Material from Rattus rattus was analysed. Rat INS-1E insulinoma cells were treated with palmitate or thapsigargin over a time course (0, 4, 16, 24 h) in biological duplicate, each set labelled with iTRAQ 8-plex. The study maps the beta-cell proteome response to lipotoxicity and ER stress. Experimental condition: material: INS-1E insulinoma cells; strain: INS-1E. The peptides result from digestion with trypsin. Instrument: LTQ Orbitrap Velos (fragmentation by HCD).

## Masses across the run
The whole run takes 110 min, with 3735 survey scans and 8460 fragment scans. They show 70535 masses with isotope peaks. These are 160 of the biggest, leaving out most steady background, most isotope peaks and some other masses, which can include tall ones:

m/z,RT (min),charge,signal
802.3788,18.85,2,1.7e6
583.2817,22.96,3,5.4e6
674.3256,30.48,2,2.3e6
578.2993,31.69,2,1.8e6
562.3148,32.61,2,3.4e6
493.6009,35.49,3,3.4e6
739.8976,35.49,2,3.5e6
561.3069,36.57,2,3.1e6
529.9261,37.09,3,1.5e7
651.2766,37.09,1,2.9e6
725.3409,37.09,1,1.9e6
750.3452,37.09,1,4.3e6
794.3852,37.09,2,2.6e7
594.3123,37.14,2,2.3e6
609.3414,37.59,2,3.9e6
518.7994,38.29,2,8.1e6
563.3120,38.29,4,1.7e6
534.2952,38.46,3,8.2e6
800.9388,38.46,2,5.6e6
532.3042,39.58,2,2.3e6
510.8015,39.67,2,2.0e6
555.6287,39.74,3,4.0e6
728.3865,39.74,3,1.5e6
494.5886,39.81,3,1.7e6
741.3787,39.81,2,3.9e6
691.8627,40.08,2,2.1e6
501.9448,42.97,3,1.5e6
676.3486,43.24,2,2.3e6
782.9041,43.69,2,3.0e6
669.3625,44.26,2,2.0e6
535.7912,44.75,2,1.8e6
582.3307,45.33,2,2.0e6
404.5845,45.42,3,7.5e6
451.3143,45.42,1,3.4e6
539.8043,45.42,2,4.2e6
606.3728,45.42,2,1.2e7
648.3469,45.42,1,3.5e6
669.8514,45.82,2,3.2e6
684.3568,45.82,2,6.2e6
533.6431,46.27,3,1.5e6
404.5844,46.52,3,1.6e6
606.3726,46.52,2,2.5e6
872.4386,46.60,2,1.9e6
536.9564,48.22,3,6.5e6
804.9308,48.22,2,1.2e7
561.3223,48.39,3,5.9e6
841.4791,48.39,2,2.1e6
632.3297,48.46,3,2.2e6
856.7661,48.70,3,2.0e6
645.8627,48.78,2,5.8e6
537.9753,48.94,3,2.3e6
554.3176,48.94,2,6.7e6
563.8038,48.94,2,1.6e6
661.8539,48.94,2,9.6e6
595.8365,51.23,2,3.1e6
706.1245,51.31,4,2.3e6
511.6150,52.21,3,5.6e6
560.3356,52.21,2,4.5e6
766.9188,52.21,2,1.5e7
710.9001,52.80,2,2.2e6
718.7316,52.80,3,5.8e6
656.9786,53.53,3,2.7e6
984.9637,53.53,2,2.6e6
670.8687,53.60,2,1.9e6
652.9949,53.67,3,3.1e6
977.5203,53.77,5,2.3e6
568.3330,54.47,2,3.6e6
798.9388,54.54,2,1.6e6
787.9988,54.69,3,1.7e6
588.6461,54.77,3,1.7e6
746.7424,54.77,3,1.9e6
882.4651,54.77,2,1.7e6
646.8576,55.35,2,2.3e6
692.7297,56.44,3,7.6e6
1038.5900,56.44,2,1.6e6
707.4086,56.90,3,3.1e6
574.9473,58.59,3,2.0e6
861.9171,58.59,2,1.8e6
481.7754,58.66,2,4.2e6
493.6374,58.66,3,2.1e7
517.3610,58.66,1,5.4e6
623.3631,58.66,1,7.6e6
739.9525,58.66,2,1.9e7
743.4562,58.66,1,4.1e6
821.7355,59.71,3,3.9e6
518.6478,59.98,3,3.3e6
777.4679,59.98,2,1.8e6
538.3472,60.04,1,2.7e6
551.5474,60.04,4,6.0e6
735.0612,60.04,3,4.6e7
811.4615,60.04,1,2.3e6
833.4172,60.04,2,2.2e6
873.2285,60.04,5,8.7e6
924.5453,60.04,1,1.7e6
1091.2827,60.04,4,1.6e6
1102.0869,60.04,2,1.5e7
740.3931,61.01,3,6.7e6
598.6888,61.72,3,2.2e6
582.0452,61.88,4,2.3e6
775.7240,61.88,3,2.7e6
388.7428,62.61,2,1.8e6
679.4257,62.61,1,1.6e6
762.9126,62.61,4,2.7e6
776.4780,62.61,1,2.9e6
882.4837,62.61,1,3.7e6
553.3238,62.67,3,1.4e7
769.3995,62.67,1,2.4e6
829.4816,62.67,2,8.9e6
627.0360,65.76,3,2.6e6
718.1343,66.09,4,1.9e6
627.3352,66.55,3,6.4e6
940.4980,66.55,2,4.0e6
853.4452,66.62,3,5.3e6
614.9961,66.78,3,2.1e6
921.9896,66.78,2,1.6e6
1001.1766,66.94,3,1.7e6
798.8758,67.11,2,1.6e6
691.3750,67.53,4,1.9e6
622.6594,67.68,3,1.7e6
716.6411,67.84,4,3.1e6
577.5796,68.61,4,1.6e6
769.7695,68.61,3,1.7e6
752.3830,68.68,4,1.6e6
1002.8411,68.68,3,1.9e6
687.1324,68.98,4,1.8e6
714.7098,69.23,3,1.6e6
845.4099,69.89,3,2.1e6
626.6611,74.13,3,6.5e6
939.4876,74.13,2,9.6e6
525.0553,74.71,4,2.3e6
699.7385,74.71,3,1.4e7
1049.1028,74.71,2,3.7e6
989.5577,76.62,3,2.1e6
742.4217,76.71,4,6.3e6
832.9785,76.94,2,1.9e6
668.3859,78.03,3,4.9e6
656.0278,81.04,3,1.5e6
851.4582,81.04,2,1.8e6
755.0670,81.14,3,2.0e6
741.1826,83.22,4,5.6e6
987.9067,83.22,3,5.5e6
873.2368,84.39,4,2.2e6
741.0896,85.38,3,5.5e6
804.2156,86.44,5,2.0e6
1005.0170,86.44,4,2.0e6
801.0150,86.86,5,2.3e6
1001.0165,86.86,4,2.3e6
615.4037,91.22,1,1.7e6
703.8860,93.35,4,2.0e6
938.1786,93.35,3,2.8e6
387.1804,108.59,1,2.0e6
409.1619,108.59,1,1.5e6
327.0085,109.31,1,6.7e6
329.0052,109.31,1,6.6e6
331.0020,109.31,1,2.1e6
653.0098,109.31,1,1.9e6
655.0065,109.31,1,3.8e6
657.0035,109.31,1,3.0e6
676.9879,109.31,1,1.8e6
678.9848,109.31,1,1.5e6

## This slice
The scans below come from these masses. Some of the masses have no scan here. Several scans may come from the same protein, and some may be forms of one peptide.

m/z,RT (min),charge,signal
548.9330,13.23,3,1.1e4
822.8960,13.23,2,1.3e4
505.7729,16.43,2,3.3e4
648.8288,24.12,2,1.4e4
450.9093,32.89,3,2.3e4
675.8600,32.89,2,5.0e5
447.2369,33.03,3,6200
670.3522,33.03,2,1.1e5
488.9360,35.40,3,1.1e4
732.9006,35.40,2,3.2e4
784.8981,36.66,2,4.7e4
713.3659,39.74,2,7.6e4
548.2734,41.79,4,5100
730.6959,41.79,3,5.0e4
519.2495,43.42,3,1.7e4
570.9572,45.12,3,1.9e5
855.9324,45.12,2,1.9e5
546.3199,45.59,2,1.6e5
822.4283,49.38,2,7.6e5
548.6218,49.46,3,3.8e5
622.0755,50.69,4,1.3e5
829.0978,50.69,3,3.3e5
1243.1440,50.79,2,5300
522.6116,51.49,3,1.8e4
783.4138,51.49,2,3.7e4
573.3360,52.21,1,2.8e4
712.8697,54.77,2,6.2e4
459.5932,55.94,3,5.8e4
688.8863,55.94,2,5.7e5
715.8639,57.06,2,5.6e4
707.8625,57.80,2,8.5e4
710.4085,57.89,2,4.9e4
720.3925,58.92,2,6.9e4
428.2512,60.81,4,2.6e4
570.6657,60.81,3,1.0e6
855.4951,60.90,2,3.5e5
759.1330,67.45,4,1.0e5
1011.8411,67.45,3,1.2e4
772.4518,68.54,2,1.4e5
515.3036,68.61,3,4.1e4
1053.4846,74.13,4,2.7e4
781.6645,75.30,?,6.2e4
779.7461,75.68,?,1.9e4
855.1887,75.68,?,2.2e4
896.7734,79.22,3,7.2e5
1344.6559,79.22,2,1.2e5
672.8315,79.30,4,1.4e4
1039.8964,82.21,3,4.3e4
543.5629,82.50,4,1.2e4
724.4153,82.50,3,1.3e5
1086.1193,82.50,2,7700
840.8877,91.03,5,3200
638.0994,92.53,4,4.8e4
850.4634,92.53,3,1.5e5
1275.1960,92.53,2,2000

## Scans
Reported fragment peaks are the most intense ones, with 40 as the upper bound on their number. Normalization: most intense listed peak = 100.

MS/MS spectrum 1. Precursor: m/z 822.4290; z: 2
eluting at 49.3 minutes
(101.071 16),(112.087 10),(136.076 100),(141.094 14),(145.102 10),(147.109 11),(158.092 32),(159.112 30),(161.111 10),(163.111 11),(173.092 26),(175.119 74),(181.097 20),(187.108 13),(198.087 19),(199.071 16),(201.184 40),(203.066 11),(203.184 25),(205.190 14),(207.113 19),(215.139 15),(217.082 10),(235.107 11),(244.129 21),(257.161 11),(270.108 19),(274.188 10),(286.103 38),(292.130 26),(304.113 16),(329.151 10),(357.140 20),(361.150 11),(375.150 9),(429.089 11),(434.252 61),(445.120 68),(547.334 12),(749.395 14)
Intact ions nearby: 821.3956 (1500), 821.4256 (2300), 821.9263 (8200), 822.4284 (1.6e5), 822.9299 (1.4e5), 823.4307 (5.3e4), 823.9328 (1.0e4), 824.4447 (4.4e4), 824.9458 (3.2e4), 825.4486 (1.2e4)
Peak labels: 101.07 -> imm Q, 112.09 -> imm R-NH3, 136.08 -> imm Y, 158.09 -> y1-NH3, 175.12 -> y1, 244.13 -> internal-TAA, 257.16 -> y2-NH3, 274.19 -> y2, 286.10 -> internal-SDT-H2O, 304.11 -> internal-SDT, 375.15 -> internal-SDTA, 434.25 -> b1, 547.33 -> b2, 749.40 -> b4
Top candidate: (+304.21)-ELSDTAAYQSVR, 0.90

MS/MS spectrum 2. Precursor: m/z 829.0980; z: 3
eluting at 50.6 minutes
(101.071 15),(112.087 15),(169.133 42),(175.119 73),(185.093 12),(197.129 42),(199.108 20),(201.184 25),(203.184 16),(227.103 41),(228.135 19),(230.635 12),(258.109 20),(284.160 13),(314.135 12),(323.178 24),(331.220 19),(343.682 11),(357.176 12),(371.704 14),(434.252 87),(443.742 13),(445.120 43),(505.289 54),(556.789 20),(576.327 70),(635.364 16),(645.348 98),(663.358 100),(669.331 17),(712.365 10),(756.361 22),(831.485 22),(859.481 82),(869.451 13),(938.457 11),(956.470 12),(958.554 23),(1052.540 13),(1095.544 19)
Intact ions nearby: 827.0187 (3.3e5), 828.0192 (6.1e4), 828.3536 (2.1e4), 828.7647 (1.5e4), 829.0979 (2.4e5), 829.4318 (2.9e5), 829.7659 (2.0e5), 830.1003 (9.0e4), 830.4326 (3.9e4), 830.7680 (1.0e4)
Peak labels: 101.07 -> imm Q, 112.09 -> imm R-NH3, 169.13 -> internal-PV-CO, 175.12 -> y1, 185.09 -> internal-SP, 197.13 -> internal-PV, 199.11 -> internal-PE-CO, 227.10 -> internal-PE, 228.14 -> internal-VQ, 230.64 -> y3²⁺, 258.11 -> internal-QE, 284.16 -> internal-SPV, 314.14 -> internal-SPE, 331.22 -> y2, 343.68 -> y5²⁺, 357.18 -> internal-VQE, 434.25 -> b1, 443.74 -> y7²⁺, 505.29 -> b2, 556.79 -> y9²⁺, 576.33 -> b3, 635.36 -> a4, 645.35 -> b4-H2O, 663.36 -> b4, 669.33 -> y5-NH3, 756.36 -> y6-NH3, 831.49 -> a6, 859.48 -> b6, 869.45 -> y7-NH3, 958.55 -> b7, 1095.54 -> y9-NH3
Top candidate: (+304.21)-EAASPVVQEASPELSPEERR, 0.99

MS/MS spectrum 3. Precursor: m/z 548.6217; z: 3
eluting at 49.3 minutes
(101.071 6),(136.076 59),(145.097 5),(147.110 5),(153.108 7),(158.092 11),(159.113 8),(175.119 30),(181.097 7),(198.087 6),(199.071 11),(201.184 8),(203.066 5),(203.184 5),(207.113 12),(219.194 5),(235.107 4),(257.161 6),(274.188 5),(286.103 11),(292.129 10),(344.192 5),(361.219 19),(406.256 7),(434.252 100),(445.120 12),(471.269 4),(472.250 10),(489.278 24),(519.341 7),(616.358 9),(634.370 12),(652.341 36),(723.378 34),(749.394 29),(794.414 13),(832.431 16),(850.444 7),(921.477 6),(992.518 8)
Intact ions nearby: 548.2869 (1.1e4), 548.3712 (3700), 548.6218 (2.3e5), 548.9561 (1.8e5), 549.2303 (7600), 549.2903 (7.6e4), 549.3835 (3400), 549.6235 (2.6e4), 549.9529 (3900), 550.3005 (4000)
The same neutral mass as scan 1, at another charge and at about the same time. The peaks in common include scan 1's b1, b4, y1 and y2.
Peak labels: 101.07 -> imm Q, 136.08 -> imm Y, 158.09 -> y1-NH3, 175.12 -> y1, 203.07 -> internal-SD, 207.11 -> internal-AY-CO, 235.11 -> internal-AY, 257.16 -> y2-NH3, 274.19 -> y2, 292.13 -> internal-YQ, 344.19 -> y3-NH3, 361.22 -> y3, 406.26 -> a1, 434.25 -> b1, 471.27 -> y4-H2O, 472.25 -> y4-NH3, 489.28 -> y4, 519.34 -> a2, 616.36 -> b3-H2O, 634.37 -> b3, 652.34 -> y5, 723.38 -> y6, 749.39 -> b4, 794.41 -> y7, 832.43 -> b5-H2O, 850.44 -> b5, 921.48 -> b6, 992.52 -> b7
Top candidate: (+304.21)-ELSDTAAYQSVR, 0.99

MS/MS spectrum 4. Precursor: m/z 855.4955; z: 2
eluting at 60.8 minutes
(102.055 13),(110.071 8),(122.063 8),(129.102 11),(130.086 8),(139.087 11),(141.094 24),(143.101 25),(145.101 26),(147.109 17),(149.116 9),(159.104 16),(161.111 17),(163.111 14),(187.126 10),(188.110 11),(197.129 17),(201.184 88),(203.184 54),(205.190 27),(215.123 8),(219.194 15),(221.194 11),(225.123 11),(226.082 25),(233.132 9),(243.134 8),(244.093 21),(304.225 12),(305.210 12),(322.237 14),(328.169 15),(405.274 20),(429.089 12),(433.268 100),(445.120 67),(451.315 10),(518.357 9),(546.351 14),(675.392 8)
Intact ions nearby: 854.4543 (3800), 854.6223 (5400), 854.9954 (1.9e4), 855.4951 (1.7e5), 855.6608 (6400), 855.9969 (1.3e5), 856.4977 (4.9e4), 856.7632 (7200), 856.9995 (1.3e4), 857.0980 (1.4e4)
Peak labels: 102.06 -> imm E, 305.21 -> whole tag, 405.27 -> a1, 433.27 -> b1, 451.32 -> y1, 518.36 -> a2, 546.35 -> b2, 675.39 -> b3
Top candidate: (+304.21)-QLENELDLK(+304.21), 0.98

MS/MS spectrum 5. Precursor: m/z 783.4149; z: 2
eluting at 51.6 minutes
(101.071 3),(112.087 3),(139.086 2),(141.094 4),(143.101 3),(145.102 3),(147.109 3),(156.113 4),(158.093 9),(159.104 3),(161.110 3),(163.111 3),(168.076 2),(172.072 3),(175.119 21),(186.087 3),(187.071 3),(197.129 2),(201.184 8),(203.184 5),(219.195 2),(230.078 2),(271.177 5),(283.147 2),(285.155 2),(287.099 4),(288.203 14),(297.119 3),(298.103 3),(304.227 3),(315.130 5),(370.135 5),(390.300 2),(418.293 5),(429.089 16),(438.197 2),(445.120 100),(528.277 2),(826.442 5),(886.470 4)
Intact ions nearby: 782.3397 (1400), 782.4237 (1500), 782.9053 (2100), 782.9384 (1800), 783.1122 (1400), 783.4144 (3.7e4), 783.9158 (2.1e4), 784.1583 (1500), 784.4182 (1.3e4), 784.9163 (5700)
Peak labels: 101.07 -> imm Q, 112.09 -> imm R-NH3, 158.09 -> y1-NH3, 175.12 -> y1, 271.18 -> y2-NH3, 285.16 -> internal-NGI, 287.10 -> internal-DNG, 288.20 -> y2, 297.12 -> internal-QGE-H2O, 315.13 -> internal-QGE, 390.30 -> a1, 418.29 -> b1, 886.47 -> y8
Top candidate: (+304.21)-IM(+15.99)DNGIQGELR, 0.90

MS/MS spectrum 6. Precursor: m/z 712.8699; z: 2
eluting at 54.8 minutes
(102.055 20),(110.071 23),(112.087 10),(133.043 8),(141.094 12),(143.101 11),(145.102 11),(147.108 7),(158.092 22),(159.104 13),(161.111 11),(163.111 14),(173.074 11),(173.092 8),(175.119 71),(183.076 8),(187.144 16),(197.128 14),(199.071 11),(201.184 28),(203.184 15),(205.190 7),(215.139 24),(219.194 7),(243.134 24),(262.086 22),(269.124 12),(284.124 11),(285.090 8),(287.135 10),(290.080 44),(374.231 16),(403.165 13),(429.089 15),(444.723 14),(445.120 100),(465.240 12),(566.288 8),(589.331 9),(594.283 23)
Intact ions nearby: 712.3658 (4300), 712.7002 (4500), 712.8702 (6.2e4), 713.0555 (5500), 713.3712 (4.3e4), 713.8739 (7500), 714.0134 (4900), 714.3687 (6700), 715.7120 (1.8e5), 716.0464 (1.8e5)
Peak labels: 102.06 -> imm E, 112.09 -> imm R-NH3, 133.04 -> imm C(cam), 158.09 -> y1-NH3, 175.12 -> y1, 287.14 -> y2-NH3, 465.24 -> b1, 566.29 -> a2, 589.33 -> y5, 594.28 -> b2
Top candidate: (+304.21)-C(+57.02)EIEATLER, 0.99

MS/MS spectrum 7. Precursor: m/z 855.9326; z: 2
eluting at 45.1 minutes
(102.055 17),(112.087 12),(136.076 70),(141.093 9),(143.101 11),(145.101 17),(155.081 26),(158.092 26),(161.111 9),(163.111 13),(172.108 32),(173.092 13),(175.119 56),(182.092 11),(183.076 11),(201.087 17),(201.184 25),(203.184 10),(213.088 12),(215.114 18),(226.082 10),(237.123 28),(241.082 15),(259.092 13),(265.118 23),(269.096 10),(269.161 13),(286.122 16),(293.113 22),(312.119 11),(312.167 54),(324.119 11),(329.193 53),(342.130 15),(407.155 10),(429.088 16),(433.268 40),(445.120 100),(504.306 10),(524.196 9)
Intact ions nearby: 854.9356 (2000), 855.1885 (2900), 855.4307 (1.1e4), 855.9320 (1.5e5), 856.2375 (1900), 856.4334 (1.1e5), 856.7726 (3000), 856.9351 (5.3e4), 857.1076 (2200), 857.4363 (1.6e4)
Peak labels: 102.06 -> imm E, 112.09 -> imm R-NH3, 136.08 -> imm Y, 158.09 -> y1-NH3, 175.12 -> y1, 215.11 -> y2-NH3, 312.17 -> y3-NH3, 329.19 -> y3, 407.16 -> internal-YEN, 433.27 -> b1, 504.31 -> b2
Top candidate: (+304.21)-QAEETYENIPGR, 0.90

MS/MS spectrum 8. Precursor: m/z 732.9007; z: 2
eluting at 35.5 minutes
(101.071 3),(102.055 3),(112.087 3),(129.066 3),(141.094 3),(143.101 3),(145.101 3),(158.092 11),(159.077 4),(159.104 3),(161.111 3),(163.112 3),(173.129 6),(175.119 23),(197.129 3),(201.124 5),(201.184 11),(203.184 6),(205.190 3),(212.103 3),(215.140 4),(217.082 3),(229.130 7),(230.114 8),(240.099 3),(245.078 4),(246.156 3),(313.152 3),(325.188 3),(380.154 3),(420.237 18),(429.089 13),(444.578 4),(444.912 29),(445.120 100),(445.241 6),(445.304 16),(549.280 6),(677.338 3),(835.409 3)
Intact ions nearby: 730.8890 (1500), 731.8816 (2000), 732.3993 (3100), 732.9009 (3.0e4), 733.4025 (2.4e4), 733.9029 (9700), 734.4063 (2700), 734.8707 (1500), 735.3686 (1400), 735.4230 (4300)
Peak labels: 101.07 -> imm Q, 102.06 -> imm E, 112.09 -> imm R-NH3, 158.09 -> y1-NH3, 175.12 -> y1, 212.10 -> internal-TGA-H2O, 229.13 -> y2-NH3, 230.11 -> internal-TGA, 246.16 -> y2, 420.24 -> b1, 549.28 -> b2, 677.34 -> b3, 835.41 -> b5
Top candidate: (+304.21)-DEQTGAITVAR, 0.99

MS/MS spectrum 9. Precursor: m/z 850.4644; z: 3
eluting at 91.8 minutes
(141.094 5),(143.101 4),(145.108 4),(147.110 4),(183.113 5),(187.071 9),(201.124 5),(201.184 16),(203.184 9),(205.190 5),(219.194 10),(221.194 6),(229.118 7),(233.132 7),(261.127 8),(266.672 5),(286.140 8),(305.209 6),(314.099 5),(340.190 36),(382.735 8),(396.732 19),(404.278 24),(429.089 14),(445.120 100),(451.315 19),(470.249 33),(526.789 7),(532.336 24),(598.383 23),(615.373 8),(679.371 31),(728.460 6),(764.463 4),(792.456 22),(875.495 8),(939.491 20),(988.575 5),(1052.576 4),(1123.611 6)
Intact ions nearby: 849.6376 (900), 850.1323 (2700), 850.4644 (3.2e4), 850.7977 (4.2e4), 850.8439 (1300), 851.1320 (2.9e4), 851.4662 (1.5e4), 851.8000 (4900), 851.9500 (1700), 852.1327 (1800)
Peak labels: 286.14 -> internal-VGE, 305.21 -> whole tag, 404.28 -> b1, 451.32 -> y1, 532.34 -> b2, 598.38 -> y2, 615.37 -> b3-CH4SO, 679.37 -> b3, 728.46 -> b4-CH4SO, 764.46 -> a4, 792.46 -> b4, 875.50 -> b5-CH4SO, 939.49 -> b5, 988.58 -> b6-CH4SO, 1052.58 -> b6, 1123.61 -> b7
Top candidate: (+304.21)-VQM(+15.99)IM(+15.99)LAVGEVEDSIFK(+304.21), 0.99

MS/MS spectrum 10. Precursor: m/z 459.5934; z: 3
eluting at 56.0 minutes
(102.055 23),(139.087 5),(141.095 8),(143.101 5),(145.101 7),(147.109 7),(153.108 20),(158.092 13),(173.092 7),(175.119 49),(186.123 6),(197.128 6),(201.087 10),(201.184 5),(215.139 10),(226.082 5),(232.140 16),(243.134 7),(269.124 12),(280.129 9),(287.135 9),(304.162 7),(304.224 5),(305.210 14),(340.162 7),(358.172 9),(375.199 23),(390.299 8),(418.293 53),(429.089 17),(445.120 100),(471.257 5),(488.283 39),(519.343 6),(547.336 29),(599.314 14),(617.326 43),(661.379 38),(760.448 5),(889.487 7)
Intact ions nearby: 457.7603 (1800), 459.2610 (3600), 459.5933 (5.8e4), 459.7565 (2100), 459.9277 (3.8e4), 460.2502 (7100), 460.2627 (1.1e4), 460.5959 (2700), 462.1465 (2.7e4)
Peak labels: 102.06 -> imm E, 158.09 -> y1-NH3, 173.09 -> internal-AE-CO, 175.12 -> y1, 201.09 -> internal-AE, 215.14 -> internal-EL-CO, 243.13 -> internal-EL, 287.14 -> y2-NH3, 304.16 -> y2, 305.21 -> whole tag, 358.17 -> y3-NH3, 375.20 -> y3, 390.30 -> a1, 418.29 -> b1, 471.26 -> y4-NH3, 488.28 -> y4, 519.34 -> a2, 547.34 -> b2, 599.31 -> y5-H2O, 617.33 -> y5, 661.38 -> b3, 760.45 -> b4, 889.49 -> b5
Top candidate: (+304.21)-LENVELAER, 0.99

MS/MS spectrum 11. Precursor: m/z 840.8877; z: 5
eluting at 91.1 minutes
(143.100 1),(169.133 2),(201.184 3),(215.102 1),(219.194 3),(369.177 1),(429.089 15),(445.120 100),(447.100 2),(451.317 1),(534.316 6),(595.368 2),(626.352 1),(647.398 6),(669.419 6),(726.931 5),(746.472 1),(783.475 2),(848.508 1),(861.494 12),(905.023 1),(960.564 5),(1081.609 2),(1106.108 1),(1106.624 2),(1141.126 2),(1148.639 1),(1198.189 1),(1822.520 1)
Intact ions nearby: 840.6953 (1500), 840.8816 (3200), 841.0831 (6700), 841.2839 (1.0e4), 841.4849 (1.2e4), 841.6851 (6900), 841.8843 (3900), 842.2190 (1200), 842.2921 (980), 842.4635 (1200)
Peak labels: 451.32 -> y1, 1198.19 -> b20²⁺
Top candidate: (+304.21)-M(+15.99)ALGSLC(+57.02)SPWAAPRVGPLPLAPAMVRISK(+304.21)PK(+304.21), 0.45; (+304.21)-MALGSLC(+57.02)SPWAAPRVGPLPLAPAM(+15.99)VRISK(+304.21)PK(+304.21), 0.10; (+304.21)-LPSLK(+304.21)GTMGLQVGASK(+304.21)PDENPTINLQFK(+304.21), 0.10

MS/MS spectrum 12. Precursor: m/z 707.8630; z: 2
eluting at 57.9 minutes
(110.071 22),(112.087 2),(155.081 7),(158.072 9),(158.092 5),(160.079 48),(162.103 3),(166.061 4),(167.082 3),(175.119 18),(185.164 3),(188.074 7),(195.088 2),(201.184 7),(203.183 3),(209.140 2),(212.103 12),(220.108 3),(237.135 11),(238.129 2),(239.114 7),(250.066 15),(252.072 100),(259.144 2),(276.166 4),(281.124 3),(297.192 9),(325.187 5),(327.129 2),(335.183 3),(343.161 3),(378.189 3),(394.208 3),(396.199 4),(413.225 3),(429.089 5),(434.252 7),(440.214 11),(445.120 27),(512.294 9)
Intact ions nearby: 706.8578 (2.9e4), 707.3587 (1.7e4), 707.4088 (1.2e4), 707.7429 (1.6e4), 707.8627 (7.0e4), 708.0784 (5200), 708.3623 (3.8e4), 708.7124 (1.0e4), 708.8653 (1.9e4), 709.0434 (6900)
Peak labels: none
Top candidate: unknown

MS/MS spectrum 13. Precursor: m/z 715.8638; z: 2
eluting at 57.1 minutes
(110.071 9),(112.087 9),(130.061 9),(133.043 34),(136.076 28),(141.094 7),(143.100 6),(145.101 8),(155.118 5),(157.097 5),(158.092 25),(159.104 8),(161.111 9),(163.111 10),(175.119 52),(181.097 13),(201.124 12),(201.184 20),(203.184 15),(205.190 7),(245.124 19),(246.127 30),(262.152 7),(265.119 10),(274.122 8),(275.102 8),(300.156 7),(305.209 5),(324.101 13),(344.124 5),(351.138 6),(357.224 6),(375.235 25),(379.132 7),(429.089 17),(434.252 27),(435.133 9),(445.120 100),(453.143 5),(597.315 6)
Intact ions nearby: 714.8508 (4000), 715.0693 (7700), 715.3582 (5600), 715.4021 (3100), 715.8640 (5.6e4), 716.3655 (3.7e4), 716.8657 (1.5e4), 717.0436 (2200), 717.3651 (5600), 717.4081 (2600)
Peak labels: 112.09 -> imm R-NH3, 133.04 -> imm C(cam), 136.08 -> imm Y, 158.09 -> y1-NH3, 175.12 -> y1, 245.12 -> y2-NH3, 262.15 -> y2, 300.16 -> internal-IAD, 305.21 -> whole tag, 357.22 -> y3-H2O, 375.24 -> y3, 434.25 -> b1, 597.32 -> b2
Top candidate: (+304.21)-EYC(+57.02)IADLSR, 0.90; (+304.21)-ESGWEYISR, 0.05
The fragments do not clearly separate these candidates.

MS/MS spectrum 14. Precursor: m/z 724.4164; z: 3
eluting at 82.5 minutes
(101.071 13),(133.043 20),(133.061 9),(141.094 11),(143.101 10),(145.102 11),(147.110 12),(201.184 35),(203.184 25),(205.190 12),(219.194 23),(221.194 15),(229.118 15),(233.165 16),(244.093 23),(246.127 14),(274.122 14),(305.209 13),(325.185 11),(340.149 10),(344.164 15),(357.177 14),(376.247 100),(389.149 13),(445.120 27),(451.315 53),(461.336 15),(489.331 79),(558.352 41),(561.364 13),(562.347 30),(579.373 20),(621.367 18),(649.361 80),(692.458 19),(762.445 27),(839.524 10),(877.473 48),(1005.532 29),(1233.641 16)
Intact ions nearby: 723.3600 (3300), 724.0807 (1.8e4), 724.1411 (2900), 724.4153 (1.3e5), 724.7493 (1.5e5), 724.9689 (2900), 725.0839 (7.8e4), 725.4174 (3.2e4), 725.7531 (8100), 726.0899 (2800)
Peak labels: 101.07 -> imm Q, 133.04 -> imm C(cam), 229.12 -> internal-ID, 244.09 -> internal-DQ, 246.13 -> internal-LC(+57.02)-CO, 274.12 -> internal-LC(+57.02), 305.21 -> whole tag, 357.18 -> internal-IDQ, 376.25 -> b1, 389.15 -> internal-C(+57.02)ID, 451.32 -> y1, 461.34 -> a2, 489.33 -> b2, 561.36 -> y2-H2O, 562.35 -> y2-NH3, 579.37 -> y2, 621.37 -> a3, 649.36 -> b3, 692.46 -> y3, 762.45 -> b4, 839.52 -> y4, 877.47 -> b5, 1005.53 -> b6, 1233.64 -> b8
Top candidate: (+304.21)-ALC(+57.02)IDQLDVFLQK(+304.21), 0.99

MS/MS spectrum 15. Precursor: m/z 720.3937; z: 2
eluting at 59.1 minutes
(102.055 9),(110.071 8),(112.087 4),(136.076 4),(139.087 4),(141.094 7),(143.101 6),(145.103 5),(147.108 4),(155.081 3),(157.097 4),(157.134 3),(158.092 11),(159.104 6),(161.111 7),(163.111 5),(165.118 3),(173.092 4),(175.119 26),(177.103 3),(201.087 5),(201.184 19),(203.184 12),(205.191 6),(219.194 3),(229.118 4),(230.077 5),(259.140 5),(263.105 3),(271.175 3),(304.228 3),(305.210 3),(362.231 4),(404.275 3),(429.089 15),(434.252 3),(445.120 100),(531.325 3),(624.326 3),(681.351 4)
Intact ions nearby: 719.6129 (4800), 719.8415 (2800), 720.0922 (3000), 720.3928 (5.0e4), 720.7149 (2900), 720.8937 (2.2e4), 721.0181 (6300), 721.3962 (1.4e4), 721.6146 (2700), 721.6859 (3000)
Peak labels: 102.06 -> imm E, 112.09 -> imm R-NH3, 158.09 -> y1-NH3, 175.12 -> y1, 259.14 -> y2-NH3, 305.21 -> whole tag, 531.33 -> y5, 624.33 -> b3, 681.35 -> b4
Top candidate: (+304.21)-FDGGVEAIATR, 0.85

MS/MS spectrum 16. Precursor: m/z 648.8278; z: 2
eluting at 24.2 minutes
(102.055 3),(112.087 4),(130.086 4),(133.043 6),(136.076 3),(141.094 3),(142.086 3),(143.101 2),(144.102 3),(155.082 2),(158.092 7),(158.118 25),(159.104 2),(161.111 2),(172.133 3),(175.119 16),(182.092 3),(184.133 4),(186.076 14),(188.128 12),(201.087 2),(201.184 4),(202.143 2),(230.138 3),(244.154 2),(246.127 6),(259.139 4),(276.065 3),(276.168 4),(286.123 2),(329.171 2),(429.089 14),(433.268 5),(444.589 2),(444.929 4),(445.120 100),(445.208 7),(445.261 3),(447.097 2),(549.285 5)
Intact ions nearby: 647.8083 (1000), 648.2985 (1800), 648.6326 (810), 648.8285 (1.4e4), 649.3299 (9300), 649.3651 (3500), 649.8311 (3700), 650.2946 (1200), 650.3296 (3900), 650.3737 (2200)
Peak labels: 102.06 -> imm E, 112.09 -> imm R-NH3, 133.04 -> imm C(cam), 158.09 -> y1-NH3, 175.12 -> y1, 259.14 -> y2-NH3, 276.17 -> y2, 433.27 -> b1, 549.29 -> y4
Top candidate: (+304.21)-QAEDC(+57.02)ITR, 0.90

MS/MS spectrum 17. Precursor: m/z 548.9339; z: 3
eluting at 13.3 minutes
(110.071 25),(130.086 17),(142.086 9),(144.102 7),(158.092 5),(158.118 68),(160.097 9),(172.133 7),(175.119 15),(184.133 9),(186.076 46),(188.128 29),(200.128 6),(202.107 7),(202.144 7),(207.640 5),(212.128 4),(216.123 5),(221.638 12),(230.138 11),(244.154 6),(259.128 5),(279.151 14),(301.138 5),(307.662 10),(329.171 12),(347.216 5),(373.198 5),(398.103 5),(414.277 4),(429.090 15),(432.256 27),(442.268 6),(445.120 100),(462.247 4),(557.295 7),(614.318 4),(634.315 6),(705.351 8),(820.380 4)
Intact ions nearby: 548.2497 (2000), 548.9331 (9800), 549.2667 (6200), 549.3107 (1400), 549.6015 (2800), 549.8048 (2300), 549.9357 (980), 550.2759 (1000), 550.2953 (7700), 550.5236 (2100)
Peak labels: 110.07 -> imm H, 158.09 -> y1-NH3, 175.12 -> y1, 221.64 -> b1²⁺, 279.15 -> b2²⁺, 307.66 -> b3²⁺, 414.28 -> a1, 432.26 -> y4, 442.27 -> b1, 557.30 -> b2, 614.32 -> b3, 634.32 -> y6, 705.35 -> y7, 820.38 -> y8
Top candidate: (+304.21)-HN(+0.98)GPNDASDGTVR, 0.90

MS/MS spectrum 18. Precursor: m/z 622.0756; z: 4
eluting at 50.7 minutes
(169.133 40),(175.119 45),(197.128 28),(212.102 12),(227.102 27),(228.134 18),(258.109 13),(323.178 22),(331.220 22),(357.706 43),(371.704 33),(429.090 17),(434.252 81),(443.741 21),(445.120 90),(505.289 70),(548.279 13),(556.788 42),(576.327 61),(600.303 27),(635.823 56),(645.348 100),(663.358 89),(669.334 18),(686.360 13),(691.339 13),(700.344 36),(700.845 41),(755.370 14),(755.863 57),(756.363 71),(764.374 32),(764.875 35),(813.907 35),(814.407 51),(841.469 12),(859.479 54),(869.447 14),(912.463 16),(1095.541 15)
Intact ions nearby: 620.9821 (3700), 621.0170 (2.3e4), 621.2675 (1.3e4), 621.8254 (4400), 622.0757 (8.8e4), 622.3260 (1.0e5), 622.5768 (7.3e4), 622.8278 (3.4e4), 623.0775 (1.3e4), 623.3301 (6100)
The same neutral mass as scan 2, in a different charge state and at about the same time. The peaks in common include scan 2's b2, b3, b4, b6, y1, y2, y7²⁺ and y9²⁺.
Peak labels: 169.13 -> internal-PV-CO, 175.12 -> y1, 197.13 -> internal-PV, 227.10 -> internal-PE, 228.13 -> internal-VQ, 258.11 -> internal-QE, 331.22 -> y2, 434.25 -> b1, 443.74 -> y7²⁺, 505.29 -> b2, 548.28 -> y9-NH3²⁺, 556.79 -> y9²⁺, 576.33 -> b3, 600.30 -> y10²⁺, 635.82 -> y11²⁺, 645.35 -> b4-H2O, 663.36 -> b4, 669.33 -> y5-NH3, 686.36 -> y5, 691.34 -> y12-H2O²⁺, 700.34 -> y12²⁺, 700.85 -> y12²⁺+i, 755.86 -> y13-NH3²⁺, 756.36 -> y6-NH3, 764.37 -> y13²⁺, 764.88 -> y13²⁺+i, 813.91 -> y14²⁺, 814.41 -> y14²⁺+i, 841.47 -> b6-H2O, 859.48 -> b6, 869.45 -> y7-NH3, 1095.54 -> y9-NH3
Top candidate: (+304.21)-EAASPVVQEASPELSPEERR, 0.99

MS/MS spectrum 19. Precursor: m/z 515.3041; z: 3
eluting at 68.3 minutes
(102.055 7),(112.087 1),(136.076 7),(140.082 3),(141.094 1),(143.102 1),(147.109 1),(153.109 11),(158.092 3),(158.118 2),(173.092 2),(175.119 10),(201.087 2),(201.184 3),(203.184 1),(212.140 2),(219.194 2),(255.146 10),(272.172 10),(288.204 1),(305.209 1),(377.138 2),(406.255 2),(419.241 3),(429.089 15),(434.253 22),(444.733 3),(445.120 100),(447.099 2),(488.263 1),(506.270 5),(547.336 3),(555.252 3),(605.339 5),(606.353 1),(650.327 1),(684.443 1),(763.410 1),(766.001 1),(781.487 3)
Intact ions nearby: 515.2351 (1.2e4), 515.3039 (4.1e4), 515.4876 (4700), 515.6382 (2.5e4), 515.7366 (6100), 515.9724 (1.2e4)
Peak labels: 102.06 -> imm E, 112.09 -> imm R-NH3, 158.09 -> y1-NH3, 175.12 -> y1, 288.20 -> y2, 305.21 -> whole tag, 650.33 -> b3, 684.44 -> y6, 763.41 -> b4, 781.49 -> y7
Top candidate: (+304.21)-DETIPPVSLLR, 0.90

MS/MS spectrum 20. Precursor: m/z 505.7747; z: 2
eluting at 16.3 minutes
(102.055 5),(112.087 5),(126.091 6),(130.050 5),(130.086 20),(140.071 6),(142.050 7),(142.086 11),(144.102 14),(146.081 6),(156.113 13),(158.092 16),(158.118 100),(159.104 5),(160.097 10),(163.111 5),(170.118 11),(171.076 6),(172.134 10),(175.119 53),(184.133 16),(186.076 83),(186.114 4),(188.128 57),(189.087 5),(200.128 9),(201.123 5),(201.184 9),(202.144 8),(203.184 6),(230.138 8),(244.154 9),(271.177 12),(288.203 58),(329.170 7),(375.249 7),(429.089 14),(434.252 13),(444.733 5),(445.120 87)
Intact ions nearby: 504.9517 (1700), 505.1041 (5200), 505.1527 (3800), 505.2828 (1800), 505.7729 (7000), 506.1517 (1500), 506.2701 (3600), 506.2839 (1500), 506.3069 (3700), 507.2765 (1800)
Peak labels: none
Top candidate: no reliable match

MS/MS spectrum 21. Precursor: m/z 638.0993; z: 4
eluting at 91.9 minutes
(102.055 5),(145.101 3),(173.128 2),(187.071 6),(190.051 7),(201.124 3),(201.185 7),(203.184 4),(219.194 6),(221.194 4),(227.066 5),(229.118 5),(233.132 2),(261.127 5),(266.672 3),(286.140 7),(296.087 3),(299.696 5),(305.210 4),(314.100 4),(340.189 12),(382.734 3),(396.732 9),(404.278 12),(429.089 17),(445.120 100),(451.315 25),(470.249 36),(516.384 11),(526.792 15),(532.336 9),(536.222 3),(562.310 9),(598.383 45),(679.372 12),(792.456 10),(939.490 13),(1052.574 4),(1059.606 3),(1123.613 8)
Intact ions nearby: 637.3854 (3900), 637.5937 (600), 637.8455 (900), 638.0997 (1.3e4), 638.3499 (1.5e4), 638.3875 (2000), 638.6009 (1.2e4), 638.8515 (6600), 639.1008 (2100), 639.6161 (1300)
The same neutral mass as scan 9, in a different charge state and at about the same time. The peaks in common include scan 9's b2, b3, b4, b5, b6, b7, y1 and y2.
Peak labels: 102.06 -> imm E, 286.14 -> internal-VGE, 299.70 -> y2²⁺, 305.21 -> whole tag, 404.28 -> b1, 451.32 -> y1, 532.34 -> b2, 536.22 -> internal-QM(+15.99)IM(+15.99), 562.31 -> y7-H2O²⁺, 598.38 -> y2, 679.37 -> b3, 792.46 -> b4, 939.49 -> b5, 1052.57 -> b6, 1059.61 -> b7-CH4SO, 1123.61 -> b7
Top candidate: (+304.21)-VQM(+15.99)IM(+15.99)LAVGEVEDSIFK(+304.21), 0.99

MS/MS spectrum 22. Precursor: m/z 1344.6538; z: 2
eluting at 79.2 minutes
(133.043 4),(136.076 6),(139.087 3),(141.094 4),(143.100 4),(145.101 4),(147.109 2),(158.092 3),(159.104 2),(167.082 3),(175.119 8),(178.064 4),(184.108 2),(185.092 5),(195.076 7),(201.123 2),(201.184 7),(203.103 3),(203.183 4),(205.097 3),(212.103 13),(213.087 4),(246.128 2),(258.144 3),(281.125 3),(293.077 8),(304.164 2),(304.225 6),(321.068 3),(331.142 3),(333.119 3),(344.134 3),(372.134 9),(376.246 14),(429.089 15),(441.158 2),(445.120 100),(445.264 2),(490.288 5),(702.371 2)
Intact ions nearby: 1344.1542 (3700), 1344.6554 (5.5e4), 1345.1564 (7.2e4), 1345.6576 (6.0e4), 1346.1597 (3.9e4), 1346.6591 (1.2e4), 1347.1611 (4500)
Peak labels: 133.04 -> imm C(cam), 136.08 -> imm Y, 158.09 -> y1-NH3, 175.12 -> y1, 304.16 -> y2, 376.25 -> b1, 490.29 -> b2, 702.37 -> b4
Top candidate: (+304.21)-ANPDPNC(+57.02)C(+57.02)LGVFGLSLYTTER, 0.90

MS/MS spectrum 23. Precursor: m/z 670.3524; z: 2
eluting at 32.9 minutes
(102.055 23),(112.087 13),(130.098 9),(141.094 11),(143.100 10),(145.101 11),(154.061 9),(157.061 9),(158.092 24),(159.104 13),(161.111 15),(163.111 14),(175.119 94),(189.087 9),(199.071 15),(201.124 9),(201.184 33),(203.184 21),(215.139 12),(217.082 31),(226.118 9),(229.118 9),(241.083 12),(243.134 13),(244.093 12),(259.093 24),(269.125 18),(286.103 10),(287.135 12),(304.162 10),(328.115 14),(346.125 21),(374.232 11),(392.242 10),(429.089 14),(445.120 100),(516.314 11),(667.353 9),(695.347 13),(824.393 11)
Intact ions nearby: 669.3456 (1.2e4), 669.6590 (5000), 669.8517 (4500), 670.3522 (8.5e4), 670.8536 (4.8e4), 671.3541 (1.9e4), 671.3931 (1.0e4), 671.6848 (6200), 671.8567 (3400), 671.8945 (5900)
Peak labels: 102.06 -> imm E, 112.09 -> imm R-NH3, 158.09 -> y1-NH3, 175.12 -> y1, 287.14 -> y2-NH3, 304.16 -> y2, 328.12 -> internal-SEE-H2O, 346.13 -> internal-SEE, 392.24 -> b1, 516.31 -> y4, 667.35 -> a4, 695.35 -> b4, 824.39 -> b5
Top candidate: (+304.21)-SSSEEVLER, 0.99

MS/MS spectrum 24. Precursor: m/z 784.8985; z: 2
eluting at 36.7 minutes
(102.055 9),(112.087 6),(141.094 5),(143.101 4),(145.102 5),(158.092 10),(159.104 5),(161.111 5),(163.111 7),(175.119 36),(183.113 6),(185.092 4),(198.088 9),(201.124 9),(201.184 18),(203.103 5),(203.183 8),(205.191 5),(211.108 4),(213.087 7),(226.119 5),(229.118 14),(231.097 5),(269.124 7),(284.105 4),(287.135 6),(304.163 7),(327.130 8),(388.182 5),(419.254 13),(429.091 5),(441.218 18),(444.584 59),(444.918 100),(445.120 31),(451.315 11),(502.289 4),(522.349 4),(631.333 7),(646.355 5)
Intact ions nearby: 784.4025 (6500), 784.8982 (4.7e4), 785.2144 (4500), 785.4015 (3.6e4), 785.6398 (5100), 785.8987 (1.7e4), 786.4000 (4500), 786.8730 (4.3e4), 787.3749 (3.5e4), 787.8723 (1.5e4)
Peak labels: 102.06 -> imm E, 112.09 -> imm R-NH3, 158.09 -> y1-NH3, 175.12 -> y1, 287.14 -> y2-NH3, 304.16 -> y2, 388.18 -> y3-NH3, 419.25 -> b1, 502.29 -> b2-CH4SO, 631.33 -> b3-CH4SO, 646.36 -> y6
Top candidate: (+304.21)-NM(+15.99)EVEVAATER, 0.90

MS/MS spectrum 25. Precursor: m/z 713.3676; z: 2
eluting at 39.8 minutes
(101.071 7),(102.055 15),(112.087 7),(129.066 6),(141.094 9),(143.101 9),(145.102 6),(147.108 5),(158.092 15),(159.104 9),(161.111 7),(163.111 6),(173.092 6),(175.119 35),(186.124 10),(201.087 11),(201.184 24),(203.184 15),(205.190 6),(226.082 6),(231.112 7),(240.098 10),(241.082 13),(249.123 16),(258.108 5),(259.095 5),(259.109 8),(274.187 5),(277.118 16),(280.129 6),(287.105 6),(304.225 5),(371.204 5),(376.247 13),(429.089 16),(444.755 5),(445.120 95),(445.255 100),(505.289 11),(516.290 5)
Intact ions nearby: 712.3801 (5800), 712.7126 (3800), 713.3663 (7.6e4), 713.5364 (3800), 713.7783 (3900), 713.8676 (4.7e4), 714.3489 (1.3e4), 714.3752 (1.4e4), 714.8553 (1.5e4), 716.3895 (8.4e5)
Peak labels: 101.07 -> imm Q, 102.06 -> imm E, 112.09 -> imm R-NH3, 158.09 -> y1-NH3, 175.12 -> y1, 274.19 -> y2, 371.20 -> y3-NH3, 376.25 -> b1, 505.29 -> b2, 516.29 -> y4
Top candidate: (+304.21)-AEFEEQNVR, 0.99

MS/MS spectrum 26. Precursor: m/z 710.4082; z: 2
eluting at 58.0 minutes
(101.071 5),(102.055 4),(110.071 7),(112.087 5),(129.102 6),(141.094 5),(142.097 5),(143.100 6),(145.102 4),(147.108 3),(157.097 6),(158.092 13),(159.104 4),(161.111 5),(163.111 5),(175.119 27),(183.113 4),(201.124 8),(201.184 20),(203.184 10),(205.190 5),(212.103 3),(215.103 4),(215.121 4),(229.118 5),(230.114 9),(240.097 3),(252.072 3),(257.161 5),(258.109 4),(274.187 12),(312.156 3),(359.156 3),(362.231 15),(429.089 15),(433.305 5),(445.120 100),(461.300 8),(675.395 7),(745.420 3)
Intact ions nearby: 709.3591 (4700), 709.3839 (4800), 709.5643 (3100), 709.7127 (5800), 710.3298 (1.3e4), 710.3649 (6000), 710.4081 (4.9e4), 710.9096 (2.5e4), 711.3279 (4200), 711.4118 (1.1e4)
Peak labels: 101.07 -> imm Q, 102.06 -> imm E, 112.09 -> imm R-NH3, 158.09 -> y1-NH3, 175.12 -> y1, 257.16 -> y2-NH3, 274.19 -> y2, 359.16 -> internal-TQE, 362.23 -> b1, 433.31 -> a2, 461.30 -> b2, 675.40 -> b4, 745.42 -> y6
Top candidate: (+304.21)-GVVDLTQEVR, 0.99

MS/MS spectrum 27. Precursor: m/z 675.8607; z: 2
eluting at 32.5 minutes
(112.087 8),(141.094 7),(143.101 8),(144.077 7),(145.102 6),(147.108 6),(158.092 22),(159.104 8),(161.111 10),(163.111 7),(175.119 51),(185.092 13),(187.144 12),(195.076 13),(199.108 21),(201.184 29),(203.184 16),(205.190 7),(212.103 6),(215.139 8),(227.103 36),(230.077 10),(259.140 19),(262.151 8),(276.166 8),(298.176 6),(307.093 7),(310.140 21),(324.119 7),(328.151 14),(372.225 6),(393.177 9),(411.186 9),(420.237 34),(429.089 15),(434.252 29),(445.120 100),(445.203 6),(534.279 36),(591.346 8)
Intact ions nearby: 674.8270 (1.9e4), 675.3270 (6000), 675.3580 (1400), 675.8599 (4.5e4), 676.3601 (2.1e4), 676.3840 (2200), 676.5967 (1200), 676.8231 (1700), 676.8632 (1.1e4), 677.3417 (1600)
Peak labels: 112.09 -> imm R-NH3, 158.09 -> y1-NH3, 175.12 -> y1, 259.14 -> y2-NH3, 276.17 -> y2, 310.14 -> internal-PET-H2O, 328.15 -> internal-PET, 372.23 -> y3-NH3, 420.24 -> b1, 534.28 -> b2, 591.35 -> y5
Top candidate: (+304.21)-DNPETTLTR, 0.99

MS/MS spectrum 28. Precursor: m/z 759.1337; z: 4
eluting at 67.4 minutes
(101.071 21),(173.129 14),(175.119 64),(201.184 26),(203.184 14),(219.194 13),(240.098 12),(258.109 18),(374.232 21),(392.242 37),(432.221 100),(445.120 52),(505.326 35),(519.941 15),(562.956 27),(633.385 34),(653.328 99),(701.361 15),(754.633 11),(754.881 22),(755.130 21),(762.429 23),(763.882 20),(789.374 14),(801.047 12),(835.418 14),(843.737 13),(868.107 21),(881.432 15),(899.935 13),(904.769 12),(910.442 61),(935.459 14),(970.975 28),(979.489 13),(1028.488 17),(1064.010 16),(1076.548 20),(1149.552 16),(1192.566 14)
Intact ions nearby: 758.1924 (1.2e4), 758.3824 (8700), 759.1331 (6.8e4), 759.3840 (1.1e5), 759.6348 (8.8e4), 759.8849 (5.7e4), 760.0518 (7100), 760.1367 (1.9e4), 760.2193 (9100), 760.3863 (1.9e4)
Peak labels: 101.07 -> imm Q, 175.12 -> y1, 240.10 -> internal-QE-H2O, 258.11 -> internal-QE, 392.24 -> b1, 432.22 -> y3, 505.33 -> b2, 519.94 -> y13³⁺, 562.96 -> y14³⁺, 633.39 -> b3, 653.33 -> y17³⁺, 701.36 -> y12²⁺, 754.63 -> precursor-H2O⁴⁺, 754.88 -> precursor-NH3⁴⁺, 755.13 -> precursor-NH3⁴⁺+i, 762.43 -> b4, 789.37 -> y6, 801.05 -> y21³⁺, 835.42 -> y14-NH3²⁺, 843.74 -> y22³⁺, 868.11 -> b21³⁺, 881.43 -> y23³⁺, 899.94 -> y15-NH3²⁺, 935.46 -> y16-NH3²⁺, 970.98 -> y17-NH3²⁺, 979.49 -> y17²⁺, 1028.49 -> y18-NH3²⁺, 1064.01 -> y19-NH3²⁺, 1076.55 -> b7, 1192.57 -> y21-NH3²⁺
Top candidate: (+304.21)-SLQEQADAAEERAGSLQRELDQER, 0.90

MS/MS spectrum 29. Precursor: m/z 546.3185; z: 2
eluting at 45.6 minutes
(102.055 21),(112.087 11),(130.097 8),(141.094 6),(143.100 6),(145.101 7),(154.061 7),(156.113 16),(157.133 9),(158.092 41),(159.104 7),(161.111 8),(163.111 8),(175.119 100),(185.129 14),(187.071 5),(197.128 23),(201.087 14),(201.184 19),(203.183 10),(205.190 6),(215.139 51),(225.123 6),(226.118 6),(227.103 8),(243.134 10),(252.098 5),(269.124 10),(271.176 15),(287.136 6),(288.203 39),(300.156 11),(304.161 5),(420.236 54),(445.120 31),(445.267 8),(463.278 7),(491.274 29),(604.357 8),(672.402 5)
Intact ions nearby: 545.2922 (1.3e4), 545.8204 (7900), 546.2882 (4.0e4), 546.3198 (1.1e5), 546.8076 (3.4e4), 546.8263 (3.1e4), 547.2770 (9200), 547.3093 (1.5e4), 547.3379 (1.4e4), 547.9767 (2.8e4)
Peak labels: 102.06 -> imm E, 112.09 -> imm R-NH3, 157.13 -> internal-AI-CO, 158.09 -> y1-NH3, 175.12 -> y1, 185.13 -> internal-AI, 201.09 -> internal-AE, 215.14 -> internal-EI-CO, 225.12 -> internal-EI-H2O, 243.13 -> internal-EI, 271.18 -> y2-NH3, 288.20 -> y2, 420.24 -> b1, 463.28 -> a2, 491.27 -> b2, 604.36 -> b3, 672.40 -> y6
Top candidate: (+304.21)-DAIAEIR, 0.99

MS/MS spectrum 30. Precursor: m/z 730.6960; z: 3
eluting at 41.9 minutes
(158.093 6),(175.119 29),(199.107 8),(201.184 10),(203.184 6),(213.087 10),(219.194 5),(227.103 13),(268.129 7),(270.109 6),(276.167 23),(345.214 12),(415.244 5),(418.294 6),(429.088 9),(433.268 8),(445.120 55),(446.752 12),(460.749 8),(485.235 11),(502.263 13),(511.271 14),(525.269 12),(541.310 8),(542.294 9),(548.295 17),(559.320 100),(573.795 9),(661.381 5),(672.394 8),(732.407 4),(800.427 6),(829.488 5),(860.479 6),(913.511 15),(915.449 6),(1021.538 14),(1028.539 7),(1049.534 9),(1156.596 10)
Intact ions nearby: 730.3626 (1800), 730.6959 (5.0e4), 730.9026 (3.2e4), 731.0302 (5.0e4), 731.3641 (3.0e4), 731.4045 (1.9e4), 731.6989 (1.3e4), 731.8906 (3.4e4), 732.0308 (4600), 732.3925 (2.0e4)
Peak labels: 158.09 -> y1-NH3, 175.12 -> y1, 199.11 -> internal-EP-CO, 213.09 -> internal-PD, 227.10 -> internal-EP, 270.11 -> internal-GPD, 345.21 -> b3²⁺, 418.29 -> b1, 460.75 -> b5²⁺, 525.27 -> b6²⁺, 541.31 -> y5-H2O, 542.29 -> y5-NH3, 559.32 -> y5, 573.80 -> b7²⁺, 672.39 -> b3-NH3, 915.45 -> y9, 1021.54 -> a6, 1049.53 -> b6
Top candidate: (+304.21)-LRDAC(+57.02)EPESGPDPSTVR, 0.99

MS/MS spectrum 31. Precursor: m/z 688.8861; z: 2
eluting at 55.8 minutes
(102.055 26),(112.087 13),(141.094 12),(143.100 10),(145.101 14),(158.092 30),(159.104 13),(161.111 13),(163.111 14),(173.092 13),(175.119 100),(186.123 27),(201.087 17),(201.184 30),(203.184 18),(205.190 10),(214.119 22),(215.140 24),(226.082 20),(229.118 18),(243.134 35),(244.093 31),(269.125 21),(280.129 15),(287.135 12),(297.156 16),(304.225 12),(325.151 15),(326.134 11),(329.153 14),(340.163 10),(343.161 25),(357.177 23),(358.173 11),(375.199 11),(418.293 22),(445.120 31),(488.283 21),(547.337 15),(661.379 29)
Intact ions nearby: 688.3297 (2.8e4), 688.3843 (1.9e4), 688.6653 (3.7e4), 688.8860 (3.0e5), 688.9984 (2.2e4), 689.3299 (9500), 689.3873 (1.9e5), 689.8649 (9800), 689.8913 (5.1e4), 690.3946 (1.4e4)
Same neutral mass as scan 10, at another charge and at about the same time. Recurring here: that scan's b1, b2, b3, y1, y3 and y4.
Peak labels: 102.06 -> imm E, 112.09 -> imm R-NH3, 158.09 -> y1-NH3, 175.12 -> y1, 287.14 -> y2-NH3, 325.15 -> internal-ENV-H2O, 343.16 -> internal-ENV, 358.17 -> y3-NH3, 375.20 -> y3, 418.29 -> b1, 488.28 -> y4, 547.34 -> b2, 661.38 -> b3
Top candidate: (+304.21)-LENVELAER, 0.99

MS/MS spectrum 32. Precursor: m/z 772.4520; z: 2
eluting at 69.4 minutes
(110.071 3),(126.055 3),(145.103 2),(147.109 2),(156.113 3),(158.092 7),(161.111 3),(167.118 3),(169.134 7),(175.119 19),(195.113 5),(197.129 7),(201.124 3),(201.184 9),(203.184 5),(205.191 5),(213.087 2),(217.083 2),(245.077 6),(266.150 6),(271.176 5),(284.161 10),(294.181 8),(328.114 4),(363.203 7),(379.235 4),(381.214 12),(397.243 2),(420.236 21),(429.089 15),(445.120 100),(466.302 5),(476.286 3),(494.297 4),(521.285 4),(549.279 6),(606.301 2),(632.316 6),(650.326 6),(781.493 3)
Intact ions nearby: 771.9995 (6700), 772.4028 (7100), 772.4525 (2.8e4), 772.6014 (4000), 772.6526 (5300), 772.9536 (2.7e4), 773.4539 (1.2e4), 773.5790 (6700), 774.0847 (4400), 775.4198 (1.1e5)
Same neutral mass as scan 19, in a different charge state. Shared peaks include scan 19's b3, y1 and y7.
Peak labels: 158.09 -> y1-NH3, 175.12 -> y1, 266.15 -> internal-PVS-H2O, 271.18 -> y2-NH3, 284.16 -> internal-PVS, 294.18 -> internal-PPV, 381.21 -> internal-PPVS, 397.24 -> internal-PVSL, 420.24 -> b1, 494.30 -> internal-PPVSL, 521.29 -> a2, 549.28 -> b2, 632.32 -> b3-H2O, 650.33 -> b3, 781.49 -> y7
Top candidate: (+304.21)-DETIPPVSLLR, 0.99

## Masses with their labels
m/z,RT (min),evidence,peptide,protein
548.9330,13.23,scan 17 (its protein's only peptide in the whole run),(+304.21)-HN(+0.98)GPNDASDGTVR,Hnrnph3 (rests on one peptide)
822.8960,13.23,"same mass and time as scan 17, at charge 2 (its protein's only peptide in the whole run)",(+304.21)-HN(+0.98)GPNDASDGTVR,Hnrnph3 (rests on one peptide)
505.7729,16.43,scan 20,unassigned,-
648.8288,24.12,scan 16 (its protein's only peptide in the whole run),(+304.21)-QAEDC(+57.02)ITR,Lancl1 (rests on one peptide)
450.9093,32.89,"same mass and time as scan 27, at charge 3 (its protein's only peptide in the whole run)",(+304.21)-DNPETTLTR,Lad1 (rests on one peptide)
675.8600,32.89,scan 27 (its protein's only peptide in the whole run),(+304.21)-DNPETTLTR,Lad1 (rests on one peptide)
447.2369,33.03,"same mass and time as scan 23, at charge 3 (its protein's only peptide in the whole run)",(+304.21)-SSSEEVLER,Slc9a7 (rests on one peptide)
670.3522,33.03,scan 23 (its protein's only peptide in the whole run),(+304.21)-SSSEEVLER,Slc9a7 (rests on one peptide)
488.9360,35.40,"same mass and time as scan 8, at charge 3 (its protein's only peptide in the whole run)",(+304.21)-DEQTGAITVAR,Mpp7 (rests on one peptide)
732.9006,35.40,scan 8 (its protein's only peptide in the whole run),(+304.21)-DEQTGAITVAR,Mpp7 (rests on one peptide)
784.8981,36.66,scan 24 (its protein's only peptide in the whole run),(+304.21)-NM(+15.99)EVEVAATER,Pola1 (rests on one peptide)
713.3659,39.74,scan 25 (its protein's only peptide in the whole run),(+304.21)-AEFEEQNVR,Cggbp1 (rests on one peptide)
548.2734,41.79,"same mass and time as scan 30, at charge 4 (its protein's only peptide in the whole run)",(+304.21)-LRDAC(+57.02)EPESGPDPSTVR,Bsn (rests on one peptide)
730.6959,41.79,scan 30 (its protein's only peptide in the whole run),(+304.21)-LRDAC(+57.02)EPESGPDPSTVR,Bsn (rests on one peptide)
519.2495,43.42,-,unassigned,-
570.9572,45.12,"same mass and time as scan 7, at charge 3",(+304.21)-QAEETYENIPGR,Ipo5
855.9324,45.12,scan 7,(+304.21)-QAEETYENIPGR,Ipo5
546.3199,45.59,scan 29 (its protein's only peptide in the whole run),(+304.21)-DAIAEIR,Stag2 (rests on one peptide)
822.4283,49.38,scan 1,(+304.21)-ELSDTAAYQSVR,Siae
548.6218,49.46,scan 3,(+304.21)-ELSDTAAYQSVR,Siae
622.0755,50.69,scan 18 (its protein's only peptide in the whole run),(+304.21)-EAASPVVQEASPELSPEERR,Chlsn (rests on one peptide)
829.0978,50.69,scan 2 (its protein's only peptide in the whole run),(+304.21)-EAASPVVQEASPELSPEERR,Chlsn (rests on one peptide)
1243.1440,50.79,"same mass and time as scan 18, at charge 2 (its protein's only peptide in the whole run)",(+304.21)-EAASPVVQEASPELSPEERR,Chlsn (rests on one peptide)
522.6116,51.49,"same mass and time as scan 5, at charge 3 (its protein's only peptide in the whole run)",(+304.21)-IM(+15.99)DNGIQGELR,Zdhhc5 (rests on one peptide)
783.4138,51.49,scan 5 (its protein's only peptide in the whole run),(+304.21)-IM(+15.99)DNGIQGELR,Zdhhc5 (rests on one peptide)
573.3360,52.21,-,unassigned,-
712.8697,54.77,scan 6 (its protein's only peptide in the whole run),(+304.21)-C(+57.02)EIEATLER,Map3k20 (rests on one peptide)
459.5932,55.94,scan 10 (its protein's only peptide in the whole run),(+304.21)-LENVELAER,Txlna (rests on one peptide)
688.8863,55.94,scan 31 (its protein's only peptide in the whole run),(+304.21)-LENVELAER,Txlna (rests on one peptide)
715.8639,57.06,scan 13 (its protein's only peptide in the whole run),(+304.21)-EYC(+57.02)IADLSR,Fra10ac1 (rests on one peptide)
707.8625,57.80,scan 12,unassigned,-
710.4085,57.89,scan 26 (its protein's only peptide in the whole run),(+304.21)-GVVDLTQEVR,Tnrc18 (rests on one peptide)
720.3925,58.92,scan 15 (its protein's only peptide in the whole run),(+304.21)-FDGGVEAIATR,Man1a1 (rests on one peptide)
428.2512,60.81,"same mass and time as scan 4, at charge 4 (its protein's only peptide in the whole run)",(+304.21)-QLENELDLK(+304.21),Gosr1 (rests on one peptide)
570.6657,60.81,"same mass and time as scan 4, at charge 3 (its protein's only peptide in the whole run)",(+304.21)-QLENELDLK(+304.21),Gosr1 (rests on one peptide)
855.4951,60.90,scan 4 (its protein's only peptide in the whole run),(+304.21)-QLENELDLK(+304.21),Gosr1 (rests on one peptide)
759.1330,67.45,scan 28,(+304.21)-SLQEQADAAEERAGSLQRELDQER,a variant or close relative of Tpm3
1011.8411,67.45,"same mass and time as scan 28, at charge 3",(+304.21)-SLQEQADAAEERAGSLQRELDQER,a variant or close relative of Tpm3
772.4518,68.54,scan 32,(+304.21)-DETIPPVSLLR,Acot2
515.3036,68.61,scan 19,(+304.21)-DETIPPVSLLR,Acot2
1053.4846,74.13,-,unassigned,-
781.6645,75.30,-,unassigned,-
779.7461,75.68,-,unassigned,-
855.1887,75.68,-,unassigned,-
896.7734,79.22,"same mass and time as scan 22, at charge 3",(+304.21)-ANPDPNC(+57.02)C(+57.02)LGVFGLSLYTTER,Tra2b
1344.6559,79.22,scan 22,(+304.21)-ANPDPNC(+57.02)C(+57.02)LGVFGLSLYTTER,Tra2b
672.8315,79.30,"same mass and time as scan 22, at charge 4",(+304.21)-ANPDPNC(+57.02)C(+57.02)LGVFGLSLYTTER,Tra2b
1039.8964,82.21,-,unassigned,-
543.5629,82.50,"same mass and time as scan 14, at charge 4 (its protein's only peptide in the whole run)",(+304.21)-ALC(+57.02)IDQLDVFLQK(+304.21),Rbm26 (rests on one peptide)
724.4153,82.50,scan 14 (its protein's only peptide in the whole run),(+304.21)-ALC(+57.02)IDQLDVFLQK(+304.21),Rbm26 (rests on one peptide)
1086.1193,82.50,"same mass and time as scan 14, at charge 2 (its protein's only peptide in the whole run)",(+304.21)-ALC(+57.02)IDQLDVFLQK(+304.21),Rbm26 (rests on one peptide)
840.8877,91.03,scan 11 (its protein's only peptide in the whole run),(+304.21)-M(+15.99)ALGSLC(+57.02)SPWAAPRVGPLPLAPAMVRISK(+304.21)PK(+304.21) (only a guess),"Ypel3, if the peptide is right (rests on one peptide)"
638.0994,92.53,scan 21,(+304.21)-VQM(+15.99)IM(+15.99)LAVGEVEDSIFK(+304.21),Xrn2
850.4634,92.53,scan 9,(+304.21)-VQM(+15.99)IM(+15.99)LAVGEVEDSIFK(+304.21),Xrn2
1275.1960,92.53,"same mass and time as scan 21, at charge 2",(+304.21)-VQM(+15.99)IM(+15.99)LAVGEVEDSIFK(+304.21),Xrn2